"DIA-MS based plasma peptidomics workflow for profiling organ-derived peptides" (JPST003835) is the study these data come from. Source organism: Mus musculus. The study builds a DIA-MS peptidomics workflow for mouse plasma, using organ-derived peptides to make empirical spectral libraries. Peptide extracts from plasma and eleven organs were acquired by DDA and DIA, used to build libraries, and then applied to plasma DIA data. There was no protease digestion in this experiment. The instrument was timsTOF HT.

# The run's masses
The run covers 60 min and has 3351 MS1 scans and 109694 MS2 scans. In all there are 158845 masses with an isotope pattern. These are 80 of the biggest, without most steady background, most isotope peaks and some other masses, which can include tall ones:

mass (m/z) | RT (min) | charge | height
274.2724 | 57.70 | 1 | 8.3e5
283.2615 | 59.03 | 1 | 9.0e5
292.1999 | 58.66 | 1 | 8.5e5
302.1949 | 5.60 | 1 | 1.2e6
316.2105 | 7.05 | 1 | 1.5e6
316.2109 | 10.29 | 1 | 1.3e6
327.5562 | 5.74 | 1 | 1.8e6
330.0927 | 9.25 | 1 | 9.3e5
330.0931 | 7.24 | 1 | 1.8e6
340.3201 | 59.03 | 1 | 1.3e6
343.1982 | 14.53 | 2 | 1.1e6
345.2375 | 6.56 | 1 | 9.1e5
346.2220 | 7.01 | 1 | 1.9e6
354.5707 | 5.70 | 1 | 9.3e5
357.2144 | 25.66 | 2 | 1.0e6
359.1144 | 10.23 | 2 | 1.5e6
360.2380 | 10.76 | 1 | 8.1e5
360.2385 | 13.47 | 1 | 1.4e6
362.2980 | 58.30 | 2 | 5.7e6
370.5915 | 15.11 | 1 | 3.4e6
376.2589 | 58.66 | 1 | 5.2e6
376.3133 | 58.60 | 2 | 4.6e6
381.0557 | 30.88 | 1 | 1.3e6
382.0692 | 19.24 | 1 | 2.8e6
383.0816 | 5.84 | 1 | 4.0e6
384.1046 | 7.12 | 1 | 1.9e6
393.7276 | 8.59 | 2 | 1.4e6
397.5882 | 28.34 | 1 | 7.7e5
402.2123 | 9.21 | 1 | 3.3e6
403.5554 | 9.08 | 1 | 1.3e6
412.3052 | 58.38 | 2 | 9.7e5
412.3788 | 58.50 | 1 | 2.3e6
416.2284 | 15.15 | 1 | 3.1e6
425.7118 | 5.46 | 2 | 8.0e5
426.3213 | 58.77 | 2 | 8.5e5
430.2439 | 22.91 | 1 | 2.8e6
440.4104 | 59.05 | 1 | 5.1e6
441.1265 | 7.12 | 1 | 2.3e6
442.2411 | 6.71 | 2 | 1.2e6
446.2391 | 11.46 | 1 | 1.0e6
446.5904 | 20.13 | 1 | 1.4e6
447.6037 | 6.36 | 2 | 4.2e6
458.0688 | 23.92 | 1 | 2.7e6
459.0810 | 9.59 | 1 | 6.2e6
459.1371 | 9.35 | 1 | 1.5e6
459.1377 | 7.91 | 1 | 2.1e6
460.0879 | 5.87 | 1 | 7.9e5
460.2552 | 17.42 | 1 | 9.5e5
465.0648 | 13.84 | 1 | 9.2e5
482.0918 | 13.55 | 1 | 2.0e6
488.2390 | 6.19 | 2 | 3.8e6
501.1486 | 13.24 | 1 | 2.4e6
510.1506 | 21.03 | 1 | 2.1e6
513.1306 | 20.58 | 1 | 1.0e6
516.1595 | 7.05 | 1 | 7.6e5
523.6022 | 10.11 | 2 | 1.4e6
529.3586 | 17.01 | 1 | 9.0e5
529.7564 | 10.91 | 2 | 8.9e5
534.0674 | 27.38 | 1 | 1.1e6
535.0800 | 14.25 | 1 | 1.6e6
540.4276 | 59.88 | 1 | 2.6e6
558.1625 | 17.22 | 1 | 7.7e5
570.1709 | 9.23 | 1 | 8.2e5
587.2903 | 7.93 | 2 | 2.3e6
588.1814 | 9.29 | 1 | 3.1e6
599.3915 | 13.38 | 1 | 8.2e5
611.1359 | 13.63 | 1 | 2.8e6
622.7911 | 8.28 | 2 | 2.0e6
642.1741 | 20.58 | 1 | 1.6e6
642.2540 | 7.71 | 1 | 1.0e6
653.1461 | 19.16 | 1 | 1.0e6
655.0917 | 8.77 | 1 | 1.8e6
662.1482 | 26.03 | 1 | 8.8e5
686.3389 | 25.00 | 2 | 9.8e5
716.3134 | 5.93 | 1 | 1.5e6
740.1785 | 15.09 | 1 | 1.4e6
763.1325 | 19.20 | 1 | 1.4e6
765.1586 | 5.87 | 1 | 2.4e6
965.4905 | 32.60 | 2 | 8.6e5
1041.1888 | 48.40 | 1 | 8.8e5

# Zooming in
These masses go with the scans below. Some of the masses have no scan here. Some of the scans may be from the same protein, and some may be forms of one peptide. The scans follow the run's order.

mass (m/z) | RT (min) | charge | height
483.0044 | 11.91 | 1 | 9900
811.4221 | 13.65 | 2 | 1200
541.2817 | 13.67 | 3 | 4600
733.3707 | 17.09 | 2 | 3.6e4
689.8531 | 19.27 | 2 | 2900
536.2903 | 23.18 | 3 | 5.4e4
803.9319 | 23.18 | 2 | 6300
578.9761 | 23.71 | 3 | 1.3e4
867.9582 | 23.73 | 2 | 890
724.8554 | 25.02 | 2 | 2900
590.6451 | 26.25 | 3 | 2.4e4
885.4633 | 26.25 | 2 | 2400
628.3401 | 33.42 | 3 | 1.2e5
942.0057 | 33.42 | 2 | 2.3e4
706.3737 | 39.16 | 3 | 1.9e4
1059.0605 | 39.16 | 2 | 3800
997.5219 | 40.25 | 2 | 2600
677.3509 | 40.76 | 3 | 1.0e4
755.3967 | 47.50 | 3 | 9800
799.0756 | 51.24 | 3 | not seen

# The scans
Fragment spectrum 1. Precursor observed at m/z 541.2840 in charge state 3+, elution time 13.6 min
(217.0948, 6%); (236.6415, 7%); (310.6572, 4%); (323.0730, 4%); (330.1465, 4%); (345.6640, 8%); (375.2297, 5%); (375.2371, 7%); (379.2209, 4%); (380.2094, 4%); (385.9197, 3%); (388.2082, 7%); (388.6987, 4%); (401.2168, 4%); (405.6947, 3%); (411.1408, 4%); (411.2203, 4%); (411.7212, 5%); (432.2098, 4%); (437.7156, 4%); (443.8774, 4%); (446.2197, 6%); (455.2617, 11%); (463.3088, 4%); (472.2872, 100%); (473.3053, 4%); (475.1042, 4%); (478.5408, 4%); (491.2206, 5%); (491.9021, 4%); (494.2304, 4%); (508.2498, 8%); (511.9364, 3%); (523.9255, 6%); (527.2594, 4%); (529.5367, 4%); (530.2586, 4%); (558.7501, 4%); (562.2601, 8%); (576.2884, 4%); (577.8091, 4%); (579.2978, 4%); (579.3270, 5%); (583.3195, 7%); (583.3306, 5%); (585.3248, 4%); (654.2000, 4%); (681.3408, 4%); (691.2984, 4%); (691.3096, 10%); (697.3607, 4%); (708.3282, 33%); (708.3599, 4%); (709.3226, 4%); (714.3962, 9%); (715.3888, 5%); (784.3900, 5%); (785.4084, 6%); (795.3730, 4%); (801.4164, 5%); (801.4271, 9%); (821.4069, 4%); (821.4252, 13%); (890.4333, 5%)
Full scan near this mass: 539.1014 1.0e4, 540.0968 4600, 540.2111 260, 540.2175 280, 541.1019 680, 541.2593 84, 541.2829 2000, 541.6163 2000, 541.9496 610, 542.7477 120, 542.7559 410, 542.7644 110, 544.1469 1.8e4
Call: QIHEAEISNQPLSR, probability 99%
Annotated peaks: 345.6640 = b6-H2O++, 375.2371 = y3, 401.2168 = y7++, 446.2197 = b8-NH3++, 455.2617 = y4-NH3, 472.2872 = y4, 491.2206 = b4-NH3, 508.2498 = b4, 562.2601 = b5-NH3, 579.2978 = b5, 583.3195 = y5-NH3, 691.3096 = b6-NH3, 697.3607 = y6-NH3, 708.3282 = b6, 714.3962 = y6, 784.3900 = y7-NH3, 801.4164 = y7, 821.4069 = b7, 890.4333 = b8-H2O

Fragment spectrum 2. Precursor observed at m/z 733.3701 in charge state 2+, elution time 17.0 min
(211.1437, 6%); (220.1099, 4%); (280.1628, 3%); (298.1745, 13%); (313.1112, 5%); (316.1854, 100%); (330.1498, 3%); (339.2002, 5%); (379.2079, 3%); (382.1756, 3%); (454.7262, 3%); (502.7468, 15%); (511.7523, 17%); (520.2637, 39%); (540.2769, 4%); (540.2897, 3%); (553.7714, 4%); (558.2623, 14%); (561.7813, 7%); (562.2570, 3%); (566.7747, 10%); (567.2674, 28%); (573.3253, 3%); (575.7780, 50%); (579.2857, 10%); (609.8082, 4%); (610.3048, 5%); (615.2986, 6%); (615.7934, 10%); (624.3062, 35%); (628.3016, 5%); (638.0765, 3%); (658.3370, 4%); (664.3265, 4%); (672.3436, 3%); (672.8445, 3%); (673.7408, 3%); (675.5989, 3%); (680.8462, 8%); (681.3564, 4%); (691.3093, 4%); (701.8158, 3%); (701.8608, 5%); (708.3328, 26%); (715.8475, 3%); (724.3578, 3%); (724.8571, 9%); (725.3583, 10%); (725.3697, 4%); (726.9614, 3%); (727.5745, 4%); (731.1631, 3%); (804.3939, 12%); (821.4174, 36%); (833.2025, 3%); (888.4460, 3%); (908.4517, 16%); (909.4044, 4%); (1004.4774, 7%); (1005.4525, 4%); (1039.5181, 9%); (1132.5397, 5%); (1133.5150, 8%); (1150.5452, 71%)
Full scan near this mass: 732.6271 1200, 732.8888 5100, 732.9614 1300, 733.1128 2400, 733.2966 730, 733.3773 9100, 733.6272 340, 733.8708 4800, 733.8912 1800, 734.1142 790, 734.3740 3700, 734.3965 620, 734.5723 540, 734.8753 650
Relative to scan 1, the neutral mass is about 156.10 Da lighter. Shared peaks include that scan's b5, b6 and b7. Moved by the same mass: that scan's y4 to 316.1854 (y3 here).
Call: QIHEAEISNQPLS, probability 99%
Annotated peaks: 211.1437 = PL internal, 298.1745 = y3-H2O, 316.1854 = y3, 339.2002 = QPL internal, 379.2079 = b3, 454.7262 = b8++, 502.7468 = b9-H2O++, 511.7523 = b9++, 540.2769 = y5-H2O, 562.2570 = b5-NH3, 566.7747 = b10-H2O++, 567.2674 = b10-NH3++, 575.7780 = b10++, 579.2857 = b5, 615.2986 = b11-H2O++, 615.7934 = b11-NH3++, 624.3062 = b11++, 628.3016 = y6-NH3, 672.3436 = b12-NH3++, 672.8445 = b12-NH3++ iso1, 680.8462 = b12++, 691.3093 = b6-NH3, 708.3328 = b6, 724.3578 = prec-H2O++, 724.8571 = prec-NH3++, 725.3583 = prec-NH3++ iso1, 804.3939 = b7-NH3, 821.4174 = b7, 908.4517 = b8, 1004.4774 = b9-H2O, 1005.4525 = b9-NH3, 1132.5397 = b10-H2O, 1133.5150 = b10-NH3, 1150.5452 = b10

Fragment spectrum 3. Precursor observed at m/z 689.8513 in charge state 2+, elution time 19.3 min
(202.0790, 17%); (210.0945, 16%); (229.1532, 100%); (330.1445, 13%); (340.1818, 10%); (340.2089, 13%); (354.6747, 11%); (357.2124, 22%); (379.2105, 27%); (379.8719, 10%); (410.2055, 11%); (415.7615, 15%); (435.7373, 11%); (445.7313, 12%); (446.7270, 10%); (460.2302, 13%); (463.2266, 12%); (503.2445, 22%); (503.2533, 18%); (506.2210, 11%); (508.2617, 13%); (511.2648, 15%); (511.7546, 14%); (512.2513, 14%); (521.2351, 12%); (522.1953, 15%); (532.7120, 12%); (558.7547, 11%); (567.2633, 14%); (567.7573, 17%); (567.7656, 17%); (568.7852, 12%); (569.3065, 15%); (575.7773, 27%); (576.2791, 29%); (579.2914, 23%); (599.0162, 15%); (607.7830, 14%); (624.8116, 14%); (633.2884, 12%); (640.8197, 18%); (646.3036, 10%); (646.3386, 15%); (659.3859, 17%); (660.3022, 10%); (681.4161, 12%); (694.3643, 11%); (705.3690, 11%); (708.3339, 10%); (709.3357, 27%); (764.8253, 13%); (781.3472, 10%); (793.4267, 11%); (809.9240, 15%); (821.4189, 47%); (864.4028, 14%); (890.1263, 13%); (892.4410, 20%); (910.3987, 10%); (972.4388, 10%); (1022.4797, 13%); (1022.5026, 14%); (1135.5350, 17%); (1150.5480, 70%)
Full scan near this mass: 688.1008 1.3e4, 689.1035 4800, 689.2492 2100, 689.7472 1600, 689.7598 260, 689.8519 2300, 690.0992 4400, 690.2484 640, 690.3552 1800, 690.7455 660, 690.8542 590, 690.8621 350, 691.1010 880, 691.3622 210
Against scan 2, this peptide measures about 87.04 Da lighter. Recurring here: scan 2's b3, b5, b6, b7, b9++, b10 and b10++. Shifted by that mass: that scan's y3 to 229.1532 (y2 here).
Call: QIHEAEISNQPL, probability 98%
Annotated peaks: 229.1532 = y2, 330.1445 = SNQ internal, 340.1818 = y3-NH3, 354.6747 = b6++, 357.2124 = y3, 379.2105 = b3, 503.2445 = b9-NH3++, 511.7546 = b9++, 512.2513 = b9++ iso1, 567.2633 = b10-NH3++, 567.7656 = b10-NH3++ iso1, 575.7773 = b10++, 576.2791 = b10++ iso1, 579.2914 = b5, 708.3339 = b6, 793.4267 = a7, 821.4189 = b7, 1022.4797 = b9, 1150.5480 = b10

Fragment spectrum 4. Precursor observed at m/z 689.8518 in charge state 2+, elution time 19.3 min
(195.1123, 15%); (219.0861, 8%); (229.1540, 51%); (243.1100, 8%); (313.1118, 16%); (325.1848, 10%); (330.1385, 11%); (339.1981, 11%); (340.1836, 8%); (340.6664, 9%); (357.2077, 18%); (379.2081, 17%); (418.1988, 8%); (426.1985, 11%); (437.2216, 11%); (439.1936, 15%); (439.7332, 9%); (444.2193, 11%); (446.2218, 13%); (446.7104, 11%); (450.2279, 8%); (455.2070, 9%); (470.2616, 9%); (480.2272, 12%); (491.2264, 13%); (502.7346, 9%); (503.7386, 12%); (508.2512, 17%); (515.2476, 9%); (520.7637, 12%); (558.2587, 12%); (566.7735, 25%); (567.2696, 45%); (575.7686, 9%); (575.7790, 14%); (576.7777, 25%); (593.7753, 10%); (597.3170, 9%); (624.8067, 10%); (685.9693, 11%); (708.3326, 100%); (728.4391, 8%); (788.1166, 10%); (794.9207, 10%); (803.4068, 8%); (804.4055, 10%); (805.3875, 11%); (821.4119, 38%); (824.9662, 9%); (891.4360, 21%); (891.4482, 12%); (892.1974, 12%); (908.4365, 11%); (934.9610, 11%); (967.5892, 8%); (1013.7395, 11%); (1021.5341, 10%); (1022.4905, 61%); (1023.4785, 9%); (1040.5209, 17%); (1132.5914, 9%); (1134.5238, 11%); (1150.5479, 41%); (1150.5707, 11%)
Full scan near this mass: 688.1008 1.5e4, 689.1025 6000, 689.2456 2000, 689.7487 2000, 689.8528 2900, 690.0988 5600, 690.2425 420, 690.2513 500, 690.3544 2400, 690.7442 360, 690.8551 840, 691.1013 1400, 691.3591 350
Same precursor as scan 3 and at about the same time. The peaks in common include that scan's b3, b6, b7, b9, b10, b10++, y2 and y3.
Call: QIHEAEISNQPL, probability 99%
Annotated peaks: 229.1540 = y2, 243.1100 = NQ internal, 330.1385 = SNQ internal, 340.1836 = y3-NH3, 357.2077 = y3, 379.2081 = b3, 491.2264 = b4-NH3, 502.7346 = b9-H2O++, 508.2512 = b4, 566.7735 = b10-H2O++, 567.2696 = b10-NH3++, 575.7790 = b10++, 708.3326 = b6, 803.4068 = b7-H2O, 821.4119 = b7, 908.4365 = b8, 1022.4905 = b9, 1150.5479 = b10

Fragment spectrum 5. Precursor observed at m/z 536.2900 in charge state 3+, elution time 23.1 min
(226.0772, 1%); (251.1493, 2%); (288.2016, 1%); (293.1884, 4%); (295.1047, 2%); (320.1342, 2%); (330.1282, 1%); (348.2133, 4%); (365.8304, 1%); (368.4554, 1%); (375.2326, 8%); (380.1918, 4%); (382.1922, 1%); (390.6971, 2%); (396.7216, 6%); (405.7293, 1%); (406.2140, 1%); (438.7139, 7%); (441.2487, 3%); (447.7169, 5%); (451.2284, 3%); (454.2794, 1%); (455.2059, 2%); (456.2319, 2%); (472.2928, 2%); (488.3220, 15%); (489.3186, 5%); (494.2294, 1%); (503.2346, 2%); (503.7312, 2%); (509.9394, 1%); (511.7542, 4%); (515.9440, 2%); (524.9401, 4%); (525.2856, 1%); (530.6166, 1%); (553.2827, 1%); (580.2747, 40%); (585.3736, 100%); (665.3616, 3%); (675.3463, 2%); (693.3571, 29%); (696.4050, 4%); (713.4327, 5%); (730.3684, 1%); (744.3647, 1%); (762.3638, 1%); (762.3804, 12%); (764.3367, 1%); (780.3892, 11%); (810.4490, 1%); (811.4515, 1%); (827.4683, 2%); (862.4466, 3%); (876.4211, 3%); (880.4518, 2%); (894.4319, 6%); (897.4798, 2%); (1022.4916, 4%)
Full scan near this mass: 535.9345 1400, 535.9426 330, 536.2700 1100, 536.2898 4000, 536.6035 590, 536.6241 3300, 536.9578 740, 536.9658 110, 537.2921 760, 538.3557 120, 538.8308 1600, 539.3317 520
Call: IHEAEISNQPLSRL, probability 99%
Annotated peaks: 251.1493 = b2, 288.2016 = y2, 293.1884 = y5++, 330.1282 = EAE internal, 348.2133 = y6-H2O++, 375.2326 = y3, 380.1918 = b3, 390.6971 = b7++, 405.7293 = y7-NH3++, 438.7139 = b8-H2O++, 447.7169 = b8++, 451.2284 = b4, 454.2794 = PLSR internal, 488.3220 = y4, 503.2346 = b9-NH3++, 511.7542 = b9++, 530.6166 = prec-NH3+++, 580.2747 = b5, 585.3736 = y5, 665.3616 = a6, 675.3463 = b6-H2O, 693.3571 = b6, 696.4050 = y6-NH3, 713.4327 = y6, 762.3804 = b7-H2O, 780.3892 = b7, 810.4490 = y7-NH3, 827.4683 = y7, 876.4211 = b8-H2O, 894.4319 = b8, 897.4798 = y8-NH3, 1022.4916 = b9

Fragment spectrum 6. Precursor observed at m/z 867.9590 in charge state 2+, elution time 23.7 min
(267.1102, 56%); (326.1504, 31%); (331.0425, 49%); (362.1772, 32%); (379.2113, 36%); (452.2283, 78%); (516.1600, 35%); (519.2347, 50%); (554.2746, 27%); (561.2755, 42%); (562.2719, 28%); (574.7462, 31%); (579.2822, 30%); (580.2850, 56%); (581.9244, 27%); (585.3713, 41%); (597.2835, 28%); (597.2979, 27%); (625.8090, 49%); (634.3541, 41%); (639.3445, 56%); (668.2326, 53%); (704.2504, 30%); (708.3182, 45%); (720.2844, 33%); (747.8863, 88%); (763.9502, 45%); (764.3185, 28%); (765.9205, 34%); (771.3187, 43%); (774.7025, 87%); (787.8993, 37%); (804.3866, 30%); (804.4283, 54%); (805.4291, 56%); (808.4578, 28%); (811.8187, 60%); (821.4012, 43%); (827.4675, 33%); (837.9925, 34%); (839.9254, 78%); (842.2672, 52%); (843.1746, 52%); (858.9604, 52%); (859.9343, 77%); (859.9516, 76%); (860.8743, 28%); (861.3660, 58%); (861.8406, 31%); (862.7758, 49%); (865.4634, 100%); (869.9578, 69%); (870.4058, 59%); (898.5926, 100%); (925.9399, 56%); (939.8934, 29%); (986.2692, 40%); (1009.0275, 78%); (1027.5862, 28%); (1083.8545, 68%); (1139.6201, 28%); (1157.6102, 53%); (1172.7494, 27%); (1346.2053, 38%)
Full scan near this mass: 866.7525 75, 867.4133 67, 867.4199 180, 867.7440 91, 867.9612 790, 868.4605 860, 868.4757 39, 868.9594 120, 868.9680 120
Relative to scan 1, the neutral mass is about 113.07 Da heavier. Shared peaks include that scan's b6 and b7. Moved by the same mass: scan 1's y4 to 585.3713 (y5 here), y6 to 827.4675 (y7 here).
Call: QIHEAEISNQPLSRL, probability 90%
Annotated peaks: 362.1772 = b3-NH3, 379.2113 = b3, 561.2755 = b5-H2O, 562.2719 = b5-NH3, 579.2822 = b5, 585.3713 = y5, 708.3182 = b6, 804.3866 = b7-NH3, 821.4012 = b7, 827.4675 = y7, 858.9604 = prec-H2O++, 1027.5862 = y9, 1139.6201 = y10-NH3

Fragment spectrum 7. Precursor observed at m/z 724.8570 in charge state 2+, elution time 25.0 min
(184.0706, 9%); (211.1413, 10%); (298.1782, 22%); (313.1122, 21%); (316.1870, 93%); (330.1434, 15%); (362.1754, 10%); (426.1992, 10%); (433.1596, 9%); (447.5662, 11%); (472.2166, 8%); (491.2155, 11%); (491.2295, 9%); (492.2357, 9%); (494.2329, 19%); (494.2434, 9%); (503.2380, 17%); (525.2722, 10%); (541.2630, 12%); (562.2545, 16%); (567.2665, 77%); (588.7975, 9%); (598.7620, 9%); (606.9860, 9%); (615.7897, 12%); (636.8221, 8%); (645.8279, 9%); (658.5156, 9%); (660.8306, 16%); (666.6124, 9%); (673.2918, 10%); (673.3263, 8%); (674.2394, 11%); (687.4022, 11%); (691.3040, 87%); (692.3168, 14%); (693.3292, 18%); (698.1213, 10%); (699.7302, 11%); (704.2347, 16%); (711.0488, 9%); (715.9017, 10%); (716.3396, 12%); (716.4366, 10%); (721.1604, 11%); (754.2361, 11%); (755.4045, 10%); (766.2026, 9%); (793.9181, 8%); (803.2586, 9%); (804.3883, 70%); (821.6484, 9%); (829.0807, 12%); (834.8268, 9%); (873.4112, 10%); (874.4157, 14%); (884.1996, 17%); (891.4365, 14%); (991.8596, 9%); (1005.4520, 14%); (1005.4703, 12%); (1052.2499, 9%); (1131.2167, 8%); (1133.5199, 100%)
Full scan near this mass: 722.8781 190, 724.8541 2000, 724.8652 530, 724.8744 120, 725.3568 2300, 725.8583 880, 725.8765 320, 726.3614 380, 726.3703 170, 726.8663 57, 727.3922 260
Against scan 2, the neutral mass is about 17.03 Da lighter. The peaks in common include scan 2's y3. Shifted by that mass: scan 2's b3 to 362.1754, b5 to 562.2545, b6 to 691.3040, b7 to 804.3883, b8 to 891.4365.
Call: [Gln->pyro-Glu]-QIHEAEISNQPLS, probability 99%
Annotated peaks: 298.1782 = y3-H2O, 316.1870 = y3, 330.1434 = SNQ internal, 362.1754 = b3, 491.2295 = b4, 494.2329 = b9-H2O++, 503.2380 = b9++, 541.2630 = y5-NH3, 562.2545 = b5, 567.2665 = b10++, 615.7897 = b11++, 660.8306 = y12-NH3++, 673.2918 = b6-H2O, 691.3040 = b6, 716.3396 = prec-NH3++, 804.3883 = b7, 873.4112 = b8-H2O, 891.4365 = b8, 1005.4703 = b9, 1133.5199 = b10

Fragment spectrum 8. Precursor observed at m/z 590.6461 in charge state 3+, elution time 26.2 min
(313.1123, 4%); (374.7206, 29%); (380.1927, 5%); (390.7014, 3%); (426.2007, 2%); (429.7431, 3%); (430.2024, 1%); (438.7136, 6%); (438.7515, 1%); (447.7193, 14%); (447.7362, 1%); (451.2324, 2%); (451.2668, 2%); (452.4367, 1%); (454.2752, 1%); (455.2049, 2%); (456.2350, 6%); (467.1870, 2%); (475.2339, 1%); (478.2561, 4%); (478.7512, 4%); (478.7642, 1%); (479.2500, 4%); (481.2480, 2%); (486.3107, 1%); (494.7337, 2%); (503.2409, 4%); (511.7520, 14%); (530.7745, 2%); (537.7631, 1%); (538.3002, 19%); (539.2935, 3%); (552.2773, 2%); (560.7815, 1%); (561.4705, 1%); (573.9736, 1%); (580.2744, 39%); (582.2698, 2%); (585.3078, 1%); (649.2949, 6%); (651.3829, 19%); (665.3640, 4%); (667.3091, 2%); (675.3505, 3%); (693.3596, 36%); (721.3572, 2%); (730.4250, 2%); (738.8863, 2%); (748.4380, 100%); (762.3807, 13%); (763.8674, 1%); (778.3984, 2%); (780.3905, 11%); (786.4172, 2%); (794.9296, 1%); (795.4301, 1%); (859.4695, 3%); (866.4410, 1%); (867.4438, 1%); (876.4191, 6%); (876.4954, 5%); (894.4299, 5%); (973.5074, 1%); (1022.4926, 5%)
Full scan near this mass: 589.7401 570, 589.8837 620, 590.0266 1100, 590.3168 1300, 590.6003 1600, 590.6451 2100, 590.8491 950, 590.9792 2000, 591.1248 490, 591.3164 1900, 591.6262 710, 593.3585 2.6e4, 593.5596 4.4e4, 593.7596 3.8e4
Compared with scan 5, this peptide measures about 163.07 Da heavier. Recurring here: that scan's b5, b6, b7, b7++, b8, b8++, b9 and b9++. Shifted by that mass, divided by the ion's charge: scan 5's y2 to 451.2668 (y3 here), y3 to 538.3002 (y4 here), y4 to 651.3829 (y5 here), y5 to 748.4380 (y6 here), y5++ to 374.7206 (y6++ here).
Call: IHEAEISNQPLSRLY, probability 99%
Annotated peaks: 374.7206 = y6++, 380.1927 = b3, 390.7014 = b7++, 429.7431 = y7-H2O++, 438.7136 = b8-H2O++, 438.7515 = y7++, 447.7193 = b8++, 451.2324 = b4, 451.2668 = y3, 454.2752 = PLSR internal, 467.1870 = HEAE internal, 503.2409 = b9-NH3++, 511.7520 = b9++, 530.7745 = y9-NH3++, 538.3002 = y4, 539.2935 = y9++, 552.2773 = a5, 580.2744 = b5, 651.3829 = y5, 665.3640 = a6, 675.3505 = b6-H2O, 693.3596 = b6, 730.4250 = y6-H2O, 748.4380 = y6, 762.3807 = b7-H2O, 780.3905 = b7, 786.4172 = b14-NH3++, 794.9296 = b14++, 795.4301 = b14++ iso1, 859.4695 = y7-NH3, 866.4410 = a8, 867.4438 = a8 iso1, 876.4191 = b8-H2O, 876.4954 = y7, 894.4299 = b8, 973.5074 = y8-NH3, 1022.4926 = b9

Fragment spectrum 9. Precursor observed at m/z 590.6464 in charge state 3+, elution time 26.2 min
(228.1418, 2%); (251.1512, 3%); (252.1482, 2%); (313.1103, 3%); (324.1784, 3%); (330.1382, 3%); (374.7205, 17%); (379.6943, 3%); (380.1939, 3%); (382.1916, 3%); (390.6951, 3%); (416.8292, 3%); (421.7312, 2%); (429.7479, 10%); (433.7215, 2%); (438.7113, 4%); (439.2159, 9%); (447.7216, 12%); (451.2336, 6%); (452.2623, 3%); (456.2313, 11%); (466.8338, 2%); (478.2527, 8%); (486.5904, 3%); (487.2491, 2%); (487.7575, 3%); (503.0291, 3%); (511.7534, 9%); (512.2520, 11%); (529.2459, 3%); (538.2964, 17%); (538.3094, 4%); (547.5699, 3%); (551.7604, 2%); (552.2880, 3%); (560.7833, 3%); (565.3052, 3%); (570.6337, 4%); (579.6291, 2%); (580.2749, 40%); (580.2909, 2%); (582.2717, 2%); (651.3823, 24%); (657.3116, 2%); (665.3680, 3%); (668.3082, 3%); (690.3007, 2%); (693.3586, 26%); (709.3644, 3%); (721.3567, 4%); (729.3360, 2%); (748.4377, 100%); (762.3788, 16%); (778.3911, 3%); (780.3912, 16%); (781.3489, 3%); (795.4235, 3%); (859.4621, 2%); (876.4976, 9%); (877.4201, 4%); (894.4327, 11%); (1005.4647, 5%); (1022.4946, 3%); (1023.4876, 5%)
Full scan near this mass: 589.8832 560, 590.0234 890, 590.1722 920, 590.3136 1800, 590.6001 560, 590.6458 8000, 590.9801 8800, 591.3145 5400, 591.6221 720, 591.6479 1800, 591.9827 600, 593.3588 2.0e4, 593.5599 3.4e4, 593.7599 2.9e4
The same precursor as scan 8 and at about the same time. Recurring here: scan 8's b8++, b9, b9++, y4, y5, y6, y6++ and y7.
Call: IHEAEISNQPLSRLY, probability 99%
Annotated peaks: 251.1512 = b2, 374.7205 = y6++, 380.1939 = b3, 390.6951 = b7++, 429.7479 = y7-H2O++, 438.7113 = b8-H2O++, 447.7216 = b8++, 451.2336 = b4, 511.7534 = b9++, 512.2520 = b9++ iso1, 538.2964 = y4, 551.7604 = b10-NH3++, 580.2749 = b5, 651.3823 = y5, 665.3680 = a6, 693.3586 = b6, 748.4377 = y6, 762.3788 = b7-H2O, 780.3912 = b7, 859.4621 = y7-NH3, 876.4976 = y7, 894.4327 = b8, 1005.4647 = b9-NH3, 1022.4946 = b9

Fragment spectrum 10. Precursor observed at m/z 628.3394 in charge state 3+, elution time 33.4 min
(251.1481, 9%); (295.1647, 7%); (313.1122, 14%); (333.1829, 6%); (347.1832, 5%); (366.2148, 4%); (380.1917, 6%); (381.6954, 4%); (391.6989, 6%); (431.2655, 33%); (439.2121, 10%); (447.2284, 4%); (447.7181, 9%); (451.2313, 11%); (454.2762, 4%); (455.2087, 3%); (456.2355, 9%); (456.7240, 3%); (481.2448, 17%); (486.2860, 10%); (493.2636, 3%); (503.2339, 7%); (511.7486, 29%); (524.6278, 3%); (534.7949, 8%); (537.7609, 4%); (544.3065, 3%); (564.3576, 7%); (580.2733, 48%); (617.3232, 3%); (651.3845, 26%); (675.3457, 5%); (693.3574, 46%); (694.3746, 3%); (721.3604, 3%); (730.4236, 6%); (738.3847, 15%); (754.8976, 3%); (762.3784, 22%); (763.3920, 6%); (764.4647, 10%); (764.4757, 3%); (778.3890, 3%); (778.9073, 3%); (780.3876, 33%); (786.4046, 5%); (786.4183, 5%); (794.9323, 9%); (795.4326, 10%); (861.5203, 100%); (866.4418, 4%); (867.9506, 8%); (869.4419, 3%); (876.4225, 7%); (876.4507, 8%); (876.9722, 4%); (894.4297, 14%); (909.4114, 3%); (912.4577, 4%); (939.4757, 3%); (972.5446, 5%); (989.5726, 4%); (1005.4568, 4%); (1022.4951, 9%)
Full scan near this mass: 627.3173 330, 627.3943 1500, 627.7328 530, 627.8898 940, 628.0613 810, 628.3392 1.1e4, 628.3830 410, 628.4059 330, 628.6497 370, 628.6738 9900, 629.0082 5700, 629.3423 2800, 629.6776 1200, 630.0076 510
Relative to scan 9, the neutral mass is about 113.08 Da heavier. Shared peaks include scan 9's b4, b5, b6, b7, b8, b8++, b9 and b9++. Moved by the same mass, divided by the ion's charge: scan 9's y4 to 651.3845 (y5 here), y5 to 764.4647 (y6 here), y6 to 861.5203 (y7 here), y6++ to 431.2655 (y7++ here), y7 to 989.5726 (y8 here).
Call: IHEAEISNQPLSRLYL, probability 99%
Annotated peaks: 251.1481 = b2, 295.1647 = y2, 347.1832 = b6++, 380.1917 = b3, 381.6954 = b7-H2O++, 431.2655 = y7++, 439.2121 = b8-NH3++, 447.7181 = b8++, 451.2313 = b4, 454.2762 = PLSR internal, 486.2860 = y8-H2O++, 503.2339 = b9-NH3++, 511.7486 = b9++, 564.3576 = y4, 580.2733 = b5, 651.3845 = y5, 675.3457 = b6-H2O, 693.3574 = b6, 730.4236 = PLSRLY internal, 738.3847 = b13++, 762.3784 = b7-H2O, 764.4647 = y6, 780.3876 = b7, 786.4183 = b14-NH3++, 794.9323 = b14++, 795.4326 = b14++ iso1, 861.5203 = y7, 866.4418 = a8, 867.9506 = b15-NH3++, 876.4225 = b8-H2O, 876.4507 = b15++, 894.4297 = b8, 972.5446 = y8-NH3, 989.5726 = y8, 1005.4568 = b9-NH3, 1022.4951 = b9

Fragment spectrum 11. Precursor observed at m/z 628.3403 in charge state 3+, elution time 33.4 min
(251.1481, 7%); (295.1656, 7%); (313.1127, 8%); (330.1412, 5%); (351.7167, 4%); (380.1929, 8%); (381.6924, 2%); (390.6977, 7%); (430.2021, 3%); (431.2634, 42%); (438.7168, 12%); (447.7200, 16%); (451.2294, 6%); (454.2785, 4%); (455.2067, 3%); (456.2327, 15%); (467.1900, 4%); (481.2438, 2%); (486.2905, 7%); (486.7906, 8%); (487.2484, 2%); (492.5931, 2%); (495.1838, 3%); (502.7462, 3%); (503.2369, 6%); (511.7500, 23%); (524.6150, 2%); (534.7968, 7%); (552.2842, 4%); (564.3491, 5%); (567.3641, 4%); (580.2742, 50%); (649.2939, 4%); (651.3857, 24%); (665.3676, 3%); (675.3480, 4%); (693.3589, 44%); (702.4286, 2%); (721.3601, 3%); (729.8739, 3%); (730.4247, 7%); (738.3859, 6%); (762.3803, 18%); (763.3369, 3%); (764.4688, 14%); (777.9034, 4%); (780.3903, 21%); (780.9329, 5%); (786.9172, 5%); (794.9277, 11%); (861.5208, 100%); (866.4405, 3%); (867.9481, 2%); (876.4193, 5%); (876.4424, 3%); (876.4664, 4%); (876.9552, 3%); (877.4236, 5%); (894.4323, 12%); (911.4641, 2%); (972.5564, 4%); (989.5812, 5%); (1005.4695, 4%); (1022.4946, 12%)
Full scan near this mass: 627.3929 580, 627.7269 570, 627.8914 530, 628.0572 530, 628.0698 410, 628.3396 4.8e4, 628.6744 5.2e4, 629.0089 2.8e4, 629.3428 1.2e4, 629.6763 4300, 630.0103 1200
Same precursor as scan 10 and at about the same time. The peaks in common include scan 10's b15++, y2, y4, y5, y6, y7, y7++ and y8.
Call: IHEAEISNQPLSRLYL, probability 99%
Annotated peaks: 251.1481 = b2, 295.1656 = y2, 330.1412 = SNQ internal, 380.1929 = b3, 381.6924 = b7-H2O++, 390.6977 = b7++, 431.2634 = y7++, 438.7168 = b8-H2O++, 447.7200 = b8++, 451.2294 = b4, 454.2785 = PLSR internal, 467.1900 = HEAE internal, 486.2905 = y8-H2O++, 486.7906 = y8-H2O++ iso1, 502.7462 = b9-H2O++, 503.2369 = b9-NH3++, 511.7500 = b9++, 564.3491 = y4, 567.3641 = PLSRL internal, 580.2742 = b5, 651.3857 = y5, 665.3676 = a6, 675.3480 = b6-H2O, 693.3589 = b6, 729.8739 = b13-NH3++, 730.4247 = PLSRLY internal, 738.3859 = b13++, 762.3803 = b7-H2O, 764.4688 = y6, 780.3903 = b7, 794.9277 = b14++, 861.5208 = y7, 866.4405 = a8, 867.9481 = b15-NH3++, 876.4193 = b8-H2O, 876.4664 = b15++, 876.9552 = y15-NH3++, 894.4323 = b8, 972.5564 = y8-NH3, 989.5812 = y8, 1005.4695 = b9-NH3, 1022.4946 = b9

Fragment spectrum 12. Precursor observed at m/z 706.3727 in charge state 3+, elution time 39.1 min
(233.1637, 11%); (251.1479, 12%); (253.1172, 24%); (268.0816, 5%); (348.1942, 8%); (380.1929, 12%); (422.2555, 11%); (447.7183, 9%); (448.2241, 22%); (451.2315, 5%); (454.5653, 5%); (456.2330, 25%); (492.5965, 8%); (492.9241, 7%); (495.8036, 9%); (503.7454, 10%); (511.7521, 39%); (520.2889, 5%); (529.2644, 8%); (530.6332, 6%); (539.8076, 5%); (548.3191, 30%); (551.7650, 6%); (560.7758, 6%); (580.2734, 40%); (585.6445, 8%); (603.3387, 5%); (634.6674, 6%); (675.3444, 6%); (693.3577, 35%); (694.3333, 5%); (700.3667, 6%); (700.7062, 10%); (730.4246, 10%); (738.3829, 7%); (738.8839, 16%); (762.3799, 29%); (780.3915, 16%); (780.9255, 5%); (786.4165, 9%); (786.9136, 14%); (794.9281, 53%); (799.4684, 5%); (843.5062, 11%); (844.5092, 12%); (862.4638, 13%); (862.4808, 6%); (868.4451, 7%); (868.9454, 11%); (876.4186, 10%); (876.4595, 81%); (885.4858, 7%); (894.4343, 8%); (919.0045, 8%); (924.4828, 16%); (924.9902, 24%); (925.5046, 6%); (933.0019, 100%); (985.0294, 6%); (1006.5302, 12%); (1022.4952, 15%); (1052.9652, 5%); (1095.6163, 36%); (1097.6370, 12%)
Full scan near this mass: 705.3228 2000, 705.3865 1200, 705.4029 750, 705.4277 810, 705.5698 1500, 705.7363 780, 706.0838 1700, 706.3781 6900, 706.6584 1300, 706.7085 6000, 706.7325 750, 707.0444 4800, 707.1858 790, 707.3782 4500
Against scan 11, this peptide measures about 234.10 Da heavier. Shared peaks include scan 11's b7, b8, b8++, b9, b9++, b13++, b14++ and b15++. Moved by the same mass, divided by the ion's charge: that scan's y2 to 529.2644 (y4 here), y5 to 885.4858 (y7 here), y7 to 1095.6163 (y9 here), y7++ to 548.3191 (y9++ here).
Call: IHEAEISNQPLSRLYLFS, probability 99%
Annotated peaks: 251.1479 = b2, 253.1172 = y2, 348.1942 = y3-H2O, 380.1929 = b3, 447.7183 = b8++, 451.2315 = b4, 511.7521 = b9++, 520.2889 = SRLY internal, 529.2644 = y4, 539.8076 = y9-NH3++, 548.3191 = y9++, 551.7650 = b10-NH3++, 580.2734 = b5, 603.3387 = y10-H2O++, 675.3444 = b6-H2O, 693.3577 = b6, 700.3667 = prec-H2O+++, 700.7062 = prec-NH3+++, 730.4246 = PLSRLY internal, 738.3829 = b13++, 762.3799 = b7-H2O, 780.3915 = b7, 786.4165 = b14-NH3++, 786.9136 = b14-NH3++ iso1, 794.9281 = b14++, 868.4451 = y7-NH3, 876.4186 = b8-H2O, 876.4595 = b15++, 885.4858 = y7, 894.4343 = b8, 924.4828 = b16-NH3++, 924.9902 = y16-H2O++, 933.0019 = b16++, 1006.5302 = b17++, 1022.4952 = b9, 1095.6163 = y9

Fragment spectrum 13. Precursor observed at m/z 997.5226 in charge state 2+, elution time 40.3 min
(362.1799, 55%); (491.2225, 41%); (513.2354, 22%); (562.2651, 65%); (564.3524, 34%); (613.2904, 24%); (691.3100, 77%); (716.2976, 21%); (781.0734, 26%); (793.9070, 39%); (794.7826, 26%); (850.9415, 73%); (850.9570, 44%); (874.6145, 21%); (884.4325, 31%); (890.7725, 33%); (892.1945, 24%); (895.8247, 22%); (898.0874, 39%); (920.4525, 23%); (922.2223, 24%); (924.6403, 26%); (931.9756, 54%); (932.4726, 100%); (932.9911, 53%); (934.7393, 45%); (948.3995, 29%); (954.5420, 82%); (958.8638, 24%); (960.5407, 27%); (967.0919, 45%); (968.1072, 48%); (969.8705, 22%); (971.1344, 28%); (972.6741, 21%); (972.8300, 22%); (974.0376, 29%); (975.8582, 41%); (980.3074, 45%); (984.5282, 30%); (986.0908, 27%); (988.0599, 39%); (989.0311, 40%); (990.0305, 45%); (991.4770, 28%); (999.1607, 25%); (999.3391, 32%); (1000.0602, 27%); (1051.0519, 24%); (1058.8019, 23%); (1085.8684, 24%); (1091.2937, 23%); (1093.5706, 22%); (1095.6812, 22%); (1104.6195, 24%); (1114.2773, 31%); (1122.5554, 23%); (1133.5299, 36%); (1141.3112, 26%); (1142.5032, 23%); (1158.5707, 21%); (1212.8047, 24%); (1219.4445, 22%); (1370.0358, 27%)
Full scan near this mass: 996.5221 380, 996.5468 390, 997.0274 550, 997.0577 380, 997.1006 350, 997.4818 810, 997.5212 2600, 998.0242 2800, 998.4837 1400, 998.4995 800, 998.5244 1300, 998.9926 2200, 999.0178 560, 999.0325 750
Against scan 7, this peptide measures about 545.33 Da heavier. The peaks in common include scan 7's b3, b4, b5, b6 and b10.
Call: [Gln->pyro-Glu]-QIHEAEISNQPLSRLYL, probability 99%
Annotated peaks: 362.1799 = b3, 491.2225 = b4, 562.2651 = b5, 564.3524 = y4, 691.3100 = b6, 793.9070 = b14++, 931.9756 = b16++, 932.4726 = b16++ iso1, 932.9911 = y16-H2O++, 1133.5299 = b10

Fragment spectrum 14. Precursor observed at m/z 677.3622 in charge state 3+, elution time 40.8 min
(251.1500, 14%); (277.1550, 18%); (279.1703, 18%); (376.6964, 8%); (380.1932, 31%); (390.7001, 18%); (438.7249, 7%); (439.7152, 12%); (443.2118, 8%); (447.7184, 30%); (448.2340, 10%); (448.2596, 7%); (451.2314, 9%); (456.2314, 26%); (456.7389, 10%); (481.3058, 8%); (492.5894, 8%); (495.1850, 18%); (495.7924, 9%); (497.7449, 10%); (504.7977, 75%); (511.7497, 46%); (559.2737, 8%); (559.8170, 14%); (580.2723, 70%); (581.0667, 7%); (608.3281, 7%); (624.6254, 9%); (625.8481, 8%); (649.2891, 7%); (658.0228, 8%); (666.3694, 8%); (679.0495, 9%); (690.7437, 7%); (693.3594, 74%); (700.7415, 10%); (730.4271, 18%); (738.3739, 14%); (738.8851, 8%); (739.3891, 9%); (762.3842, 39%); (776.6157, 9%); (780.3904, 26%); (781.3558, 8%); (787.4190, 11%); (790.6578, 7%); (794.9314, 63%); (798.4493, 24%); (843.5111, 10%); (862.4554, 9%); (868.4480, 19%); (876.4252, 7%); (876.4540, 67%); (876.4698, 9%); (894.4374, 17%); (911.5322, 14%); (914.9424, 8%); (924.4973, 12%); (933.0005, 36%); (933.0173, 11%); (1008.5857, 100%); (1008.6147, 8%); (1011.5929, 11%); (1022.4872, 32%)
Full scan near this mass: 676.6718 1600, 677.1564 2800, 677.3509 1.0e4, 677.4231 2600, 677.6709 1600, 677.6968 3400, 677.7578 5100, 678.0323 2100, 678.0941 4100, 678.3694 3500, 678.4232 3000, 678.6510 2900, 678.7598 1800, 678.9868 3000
Against scan 12, this peptide measures about 87.03 Da lighter. Shared peaks include scan 12's b8, b8++, b9, b9++, b13++, b14++, b15++ and b16++. Shifted by that mass, divided by the ion's charge: scan 12's y7 to 798.4493 (y6 here), y9 to 1008.5857 (y8 here), y9++ to 504.7977 (y8++ here).
Call: IHEAEISNQPLSRLYLF, probability 99%
Annotated peaks: 251.1500 = b2, 277.1550 = LY internal, 279.1703 = y2, 380.1932 = b3, 390.7001 = b7++, 443.2118 = EAEI internal, 447.7184 = b8++, 451.2314 = b4, 495.7924 = y8-H2O++, 504.7977 = y8++, 511.7497 = b9++, 559.8170 = y9-H2O++, 580.2723 = b5, 625.8481 = y10++, 693.3594 = b6, 730.4271 = PLSRLY internal, 738.3739 = b13++, 762.3842 = b7-H2O, 780.3904 = b7, 794.9314 = b14++, 798.4493 = y6, 876.4252 = b8-H2O, 876.4540 = b15++, 894.4374 = b8, 911.5322 = y7, 924.4973 = b16-NH3++, 933.0005 = b16++, 1008.5857 = y8, 1022.4872 = b9

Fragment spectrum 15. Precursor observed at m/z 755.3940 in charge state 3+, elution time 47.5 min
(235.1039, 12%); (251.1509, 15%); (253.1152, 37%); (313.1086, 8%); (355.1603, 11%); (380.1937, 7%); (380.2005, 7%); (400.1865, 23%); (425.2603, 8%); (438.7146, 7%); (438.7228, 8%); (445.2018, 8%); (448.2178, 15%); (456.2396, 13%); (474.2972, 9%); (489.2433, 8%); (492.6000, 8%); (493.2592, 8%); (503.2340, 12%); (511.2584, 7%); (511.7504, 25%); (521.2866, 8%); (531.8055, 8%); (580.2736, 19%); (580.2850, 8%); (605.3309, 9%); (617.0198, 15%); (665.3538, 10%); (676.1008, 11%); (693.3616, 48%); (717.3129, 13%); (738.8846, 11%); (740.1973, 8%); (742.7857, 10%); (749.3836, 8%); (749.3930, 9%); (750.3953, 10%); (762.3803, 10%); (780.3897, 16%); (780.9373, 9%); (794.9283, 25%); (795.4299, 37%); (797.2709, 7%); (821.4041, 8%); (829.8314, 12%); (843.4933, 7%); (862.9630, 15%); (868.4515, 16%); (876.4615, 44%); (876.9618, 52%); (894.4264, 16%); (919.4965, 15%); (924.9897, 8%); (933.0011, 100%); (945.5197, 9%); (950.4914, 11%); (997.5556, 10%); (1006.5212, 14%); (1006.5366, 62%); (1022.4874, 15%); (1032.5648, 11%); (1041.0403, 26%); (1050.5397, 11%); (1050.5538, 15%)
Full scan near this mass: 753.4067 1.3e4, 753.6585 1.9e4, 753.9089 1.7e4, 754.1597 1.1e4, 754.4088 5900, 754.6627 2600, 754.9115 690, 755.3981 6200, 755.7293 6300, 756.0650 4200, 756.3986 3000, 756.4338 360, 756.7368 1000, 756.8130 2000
Compared with scan 12, the neutral mass is about 147.06 Da heavier. The peaks in common include that scan's b7, b8, b9, b9++, b14++, b15++, b16++ and b17++. Shifted by that mass: that scan's y2 to 400.1865 (y3 here).
Call: IHEAEISNQPLSRLYLFSF, probability 99%
Annotated peaks: 251.1509 = b2, 253.1152 = y2, 380.1937 = b3, 400.1865 = y3, 438.7146 = b8-H2O++, 503.2340 = b9-NH3++, 511.2584 = YLFS internal, 511.7504 = b9++, 580.2736 = b5, 693.3616 = b6, 749.3930 = prec-H2O+++, 762.3803 = b7-H2O, 780.3897 = b7, 794.9283 = b14++, 795.4299 = b14++ iso1, 876.4615 = b15++, 876.9618 = b15++ iso1, 894.4264 = b8, 933.0011 = b16++, 945.5197 = y7, 1006.5366 = b17++, 1022.4874 = b9, 1041.0403 = b18-H2O++

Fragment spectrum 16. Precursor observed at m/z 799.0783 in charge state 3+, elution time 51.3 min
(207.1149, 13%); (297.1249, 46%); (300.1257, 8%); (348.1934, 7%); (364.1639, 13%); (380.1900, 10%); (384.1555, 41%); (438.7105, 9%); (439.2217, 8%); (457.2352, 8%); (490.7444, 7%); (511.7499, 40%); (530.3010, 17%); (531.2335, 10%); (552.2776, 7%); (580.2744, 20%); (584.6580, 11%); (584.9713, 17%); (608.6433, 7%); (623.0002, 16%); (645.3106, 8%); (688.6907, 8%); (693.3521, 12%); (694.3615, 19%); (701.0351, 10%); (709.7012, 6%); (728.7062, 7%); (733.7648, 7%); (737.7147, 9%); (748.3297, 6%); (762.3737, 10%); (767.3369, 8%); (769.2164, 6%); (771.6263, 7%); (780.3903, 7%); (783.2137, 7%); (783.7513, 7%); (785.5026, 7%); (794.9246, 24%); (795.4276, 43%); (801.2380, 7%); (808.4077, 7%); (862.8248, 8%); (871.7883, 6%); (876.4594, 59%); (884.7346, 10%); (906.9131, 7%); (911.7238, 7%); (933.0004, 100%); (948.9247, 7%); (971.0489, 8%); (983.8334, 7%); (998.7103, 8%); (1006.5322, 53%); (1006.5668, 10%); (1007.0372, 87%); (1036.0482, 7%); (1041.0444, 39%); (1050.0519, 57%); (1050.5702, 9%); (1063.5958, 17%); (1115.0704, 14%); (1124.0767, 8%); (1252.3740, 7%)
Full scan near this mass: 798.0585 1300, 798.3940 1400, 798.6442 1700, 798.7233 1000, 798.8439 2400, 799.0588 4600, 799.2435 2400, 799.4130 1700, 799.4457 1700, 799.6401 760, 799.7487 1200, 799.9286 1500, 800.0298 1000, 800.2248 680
Relative to scan 15, this peptide measures about 131.05 Da heavier. Shared peaks include that scan's b5, b6, b7, b9++, b14++, b15++, b16++ and b17++. Moved by the same mass: that scan's y3 to 531.2335 (y4 here).
Call: IHEAEISNQPLSRLYLFSFM, probability 99%
Annotated peaks: 297.1249 = y2, 348.1934 = LFS internal, 380.1900 = b3, 384.1555 = y3, 438.7105 = b8-H2O++, 511.7499 = b9++, 531.2335 = y4, 552.2776 = a5, 580.2744 = b5, 693.3521 = b6, 762.3737 = b7-H2O, 780.3903 = b7, 794.9246 = b14++, 795.4276 = b14++ iso1, 808.4077 = y13++, 876.4594 = b15++, 933.0004 = b16++, 1006.5322 = b17++, 1007.0372 = b17++ iso1, 1041.0444 = b18-H2O++, 1050.0519 = b18++, 1115.0704 = b19-NH3++

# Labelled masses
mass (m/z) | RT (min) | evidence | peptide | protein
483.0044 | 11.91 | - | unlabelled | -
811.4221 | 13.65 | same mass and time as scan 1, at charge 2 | QIHEAEISNQPLSR | Cuzd1
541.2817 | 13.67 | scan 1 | QIHEAEISNQPLSR | Cuzd1
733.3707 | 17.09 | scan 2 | QIHEAEISNQPLS | Cuzd1
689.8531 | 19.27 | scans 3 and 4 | QIHEAEISNQPL | Cuzd1
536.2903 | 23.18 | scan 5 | IHEAEISNQPLSRL | Cuzd1
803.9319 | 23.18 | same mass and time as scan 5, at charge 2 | IHEAEISNQPLSRL | Cuzd1
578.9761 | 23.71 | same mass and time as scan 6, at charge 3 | QIHEAEISNQPLSRL | Cuzd1
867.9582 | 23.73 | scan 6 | QIHEAEISNQPLSRL | Cuzd1
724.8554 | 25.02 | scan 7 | [Gln->pyro-Glu]-QIHEAEISNQPLS | Cuzd1
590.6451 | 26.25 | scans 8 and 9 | IHEAEISNQPLSRLY | Cuzd1
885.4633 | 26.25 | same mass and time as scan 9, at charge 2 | IHEAEISNQPLSRLY | Cuzd1
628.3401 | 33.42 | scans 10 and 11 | IHEAEISNQPLSRLYL | Cuzd1
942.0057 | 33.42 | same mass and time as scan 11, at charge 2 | IHEAEISNQPLSRLYL | Cuzd1
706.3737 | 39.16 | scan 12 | IHEAEISNQPLSRLYLFS | Cuzd1
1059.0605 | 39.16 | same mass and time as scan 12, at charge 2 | IHEAEISNQPLSRLYLFS | Cuzd1
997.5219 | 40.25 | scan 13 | [Gln->pyro-Glu]-QIHEAEISNQPLSRLYL | Cuzd1
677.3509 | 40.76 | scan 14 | IHEAEISNQPLSRLYLF | Cuzd1
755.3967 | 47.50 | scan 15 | IHEAEISNQPLSRLYLFSF | Cuzd1
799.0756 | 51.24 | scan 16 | IHEAEISNQPLSRLYLFSFM | Cuzd1

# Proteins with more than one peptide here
- Scans 1, 2, 3, 4, 5, 6, 7, 8, 9, 10, 11, 12, 13, 14, 15 and 16: 12 peptides of CUB and zona pellucida-like domain-containing protein 1 (Cuzd1, P70412). These scans cover residues 555-575 of its 607 residues.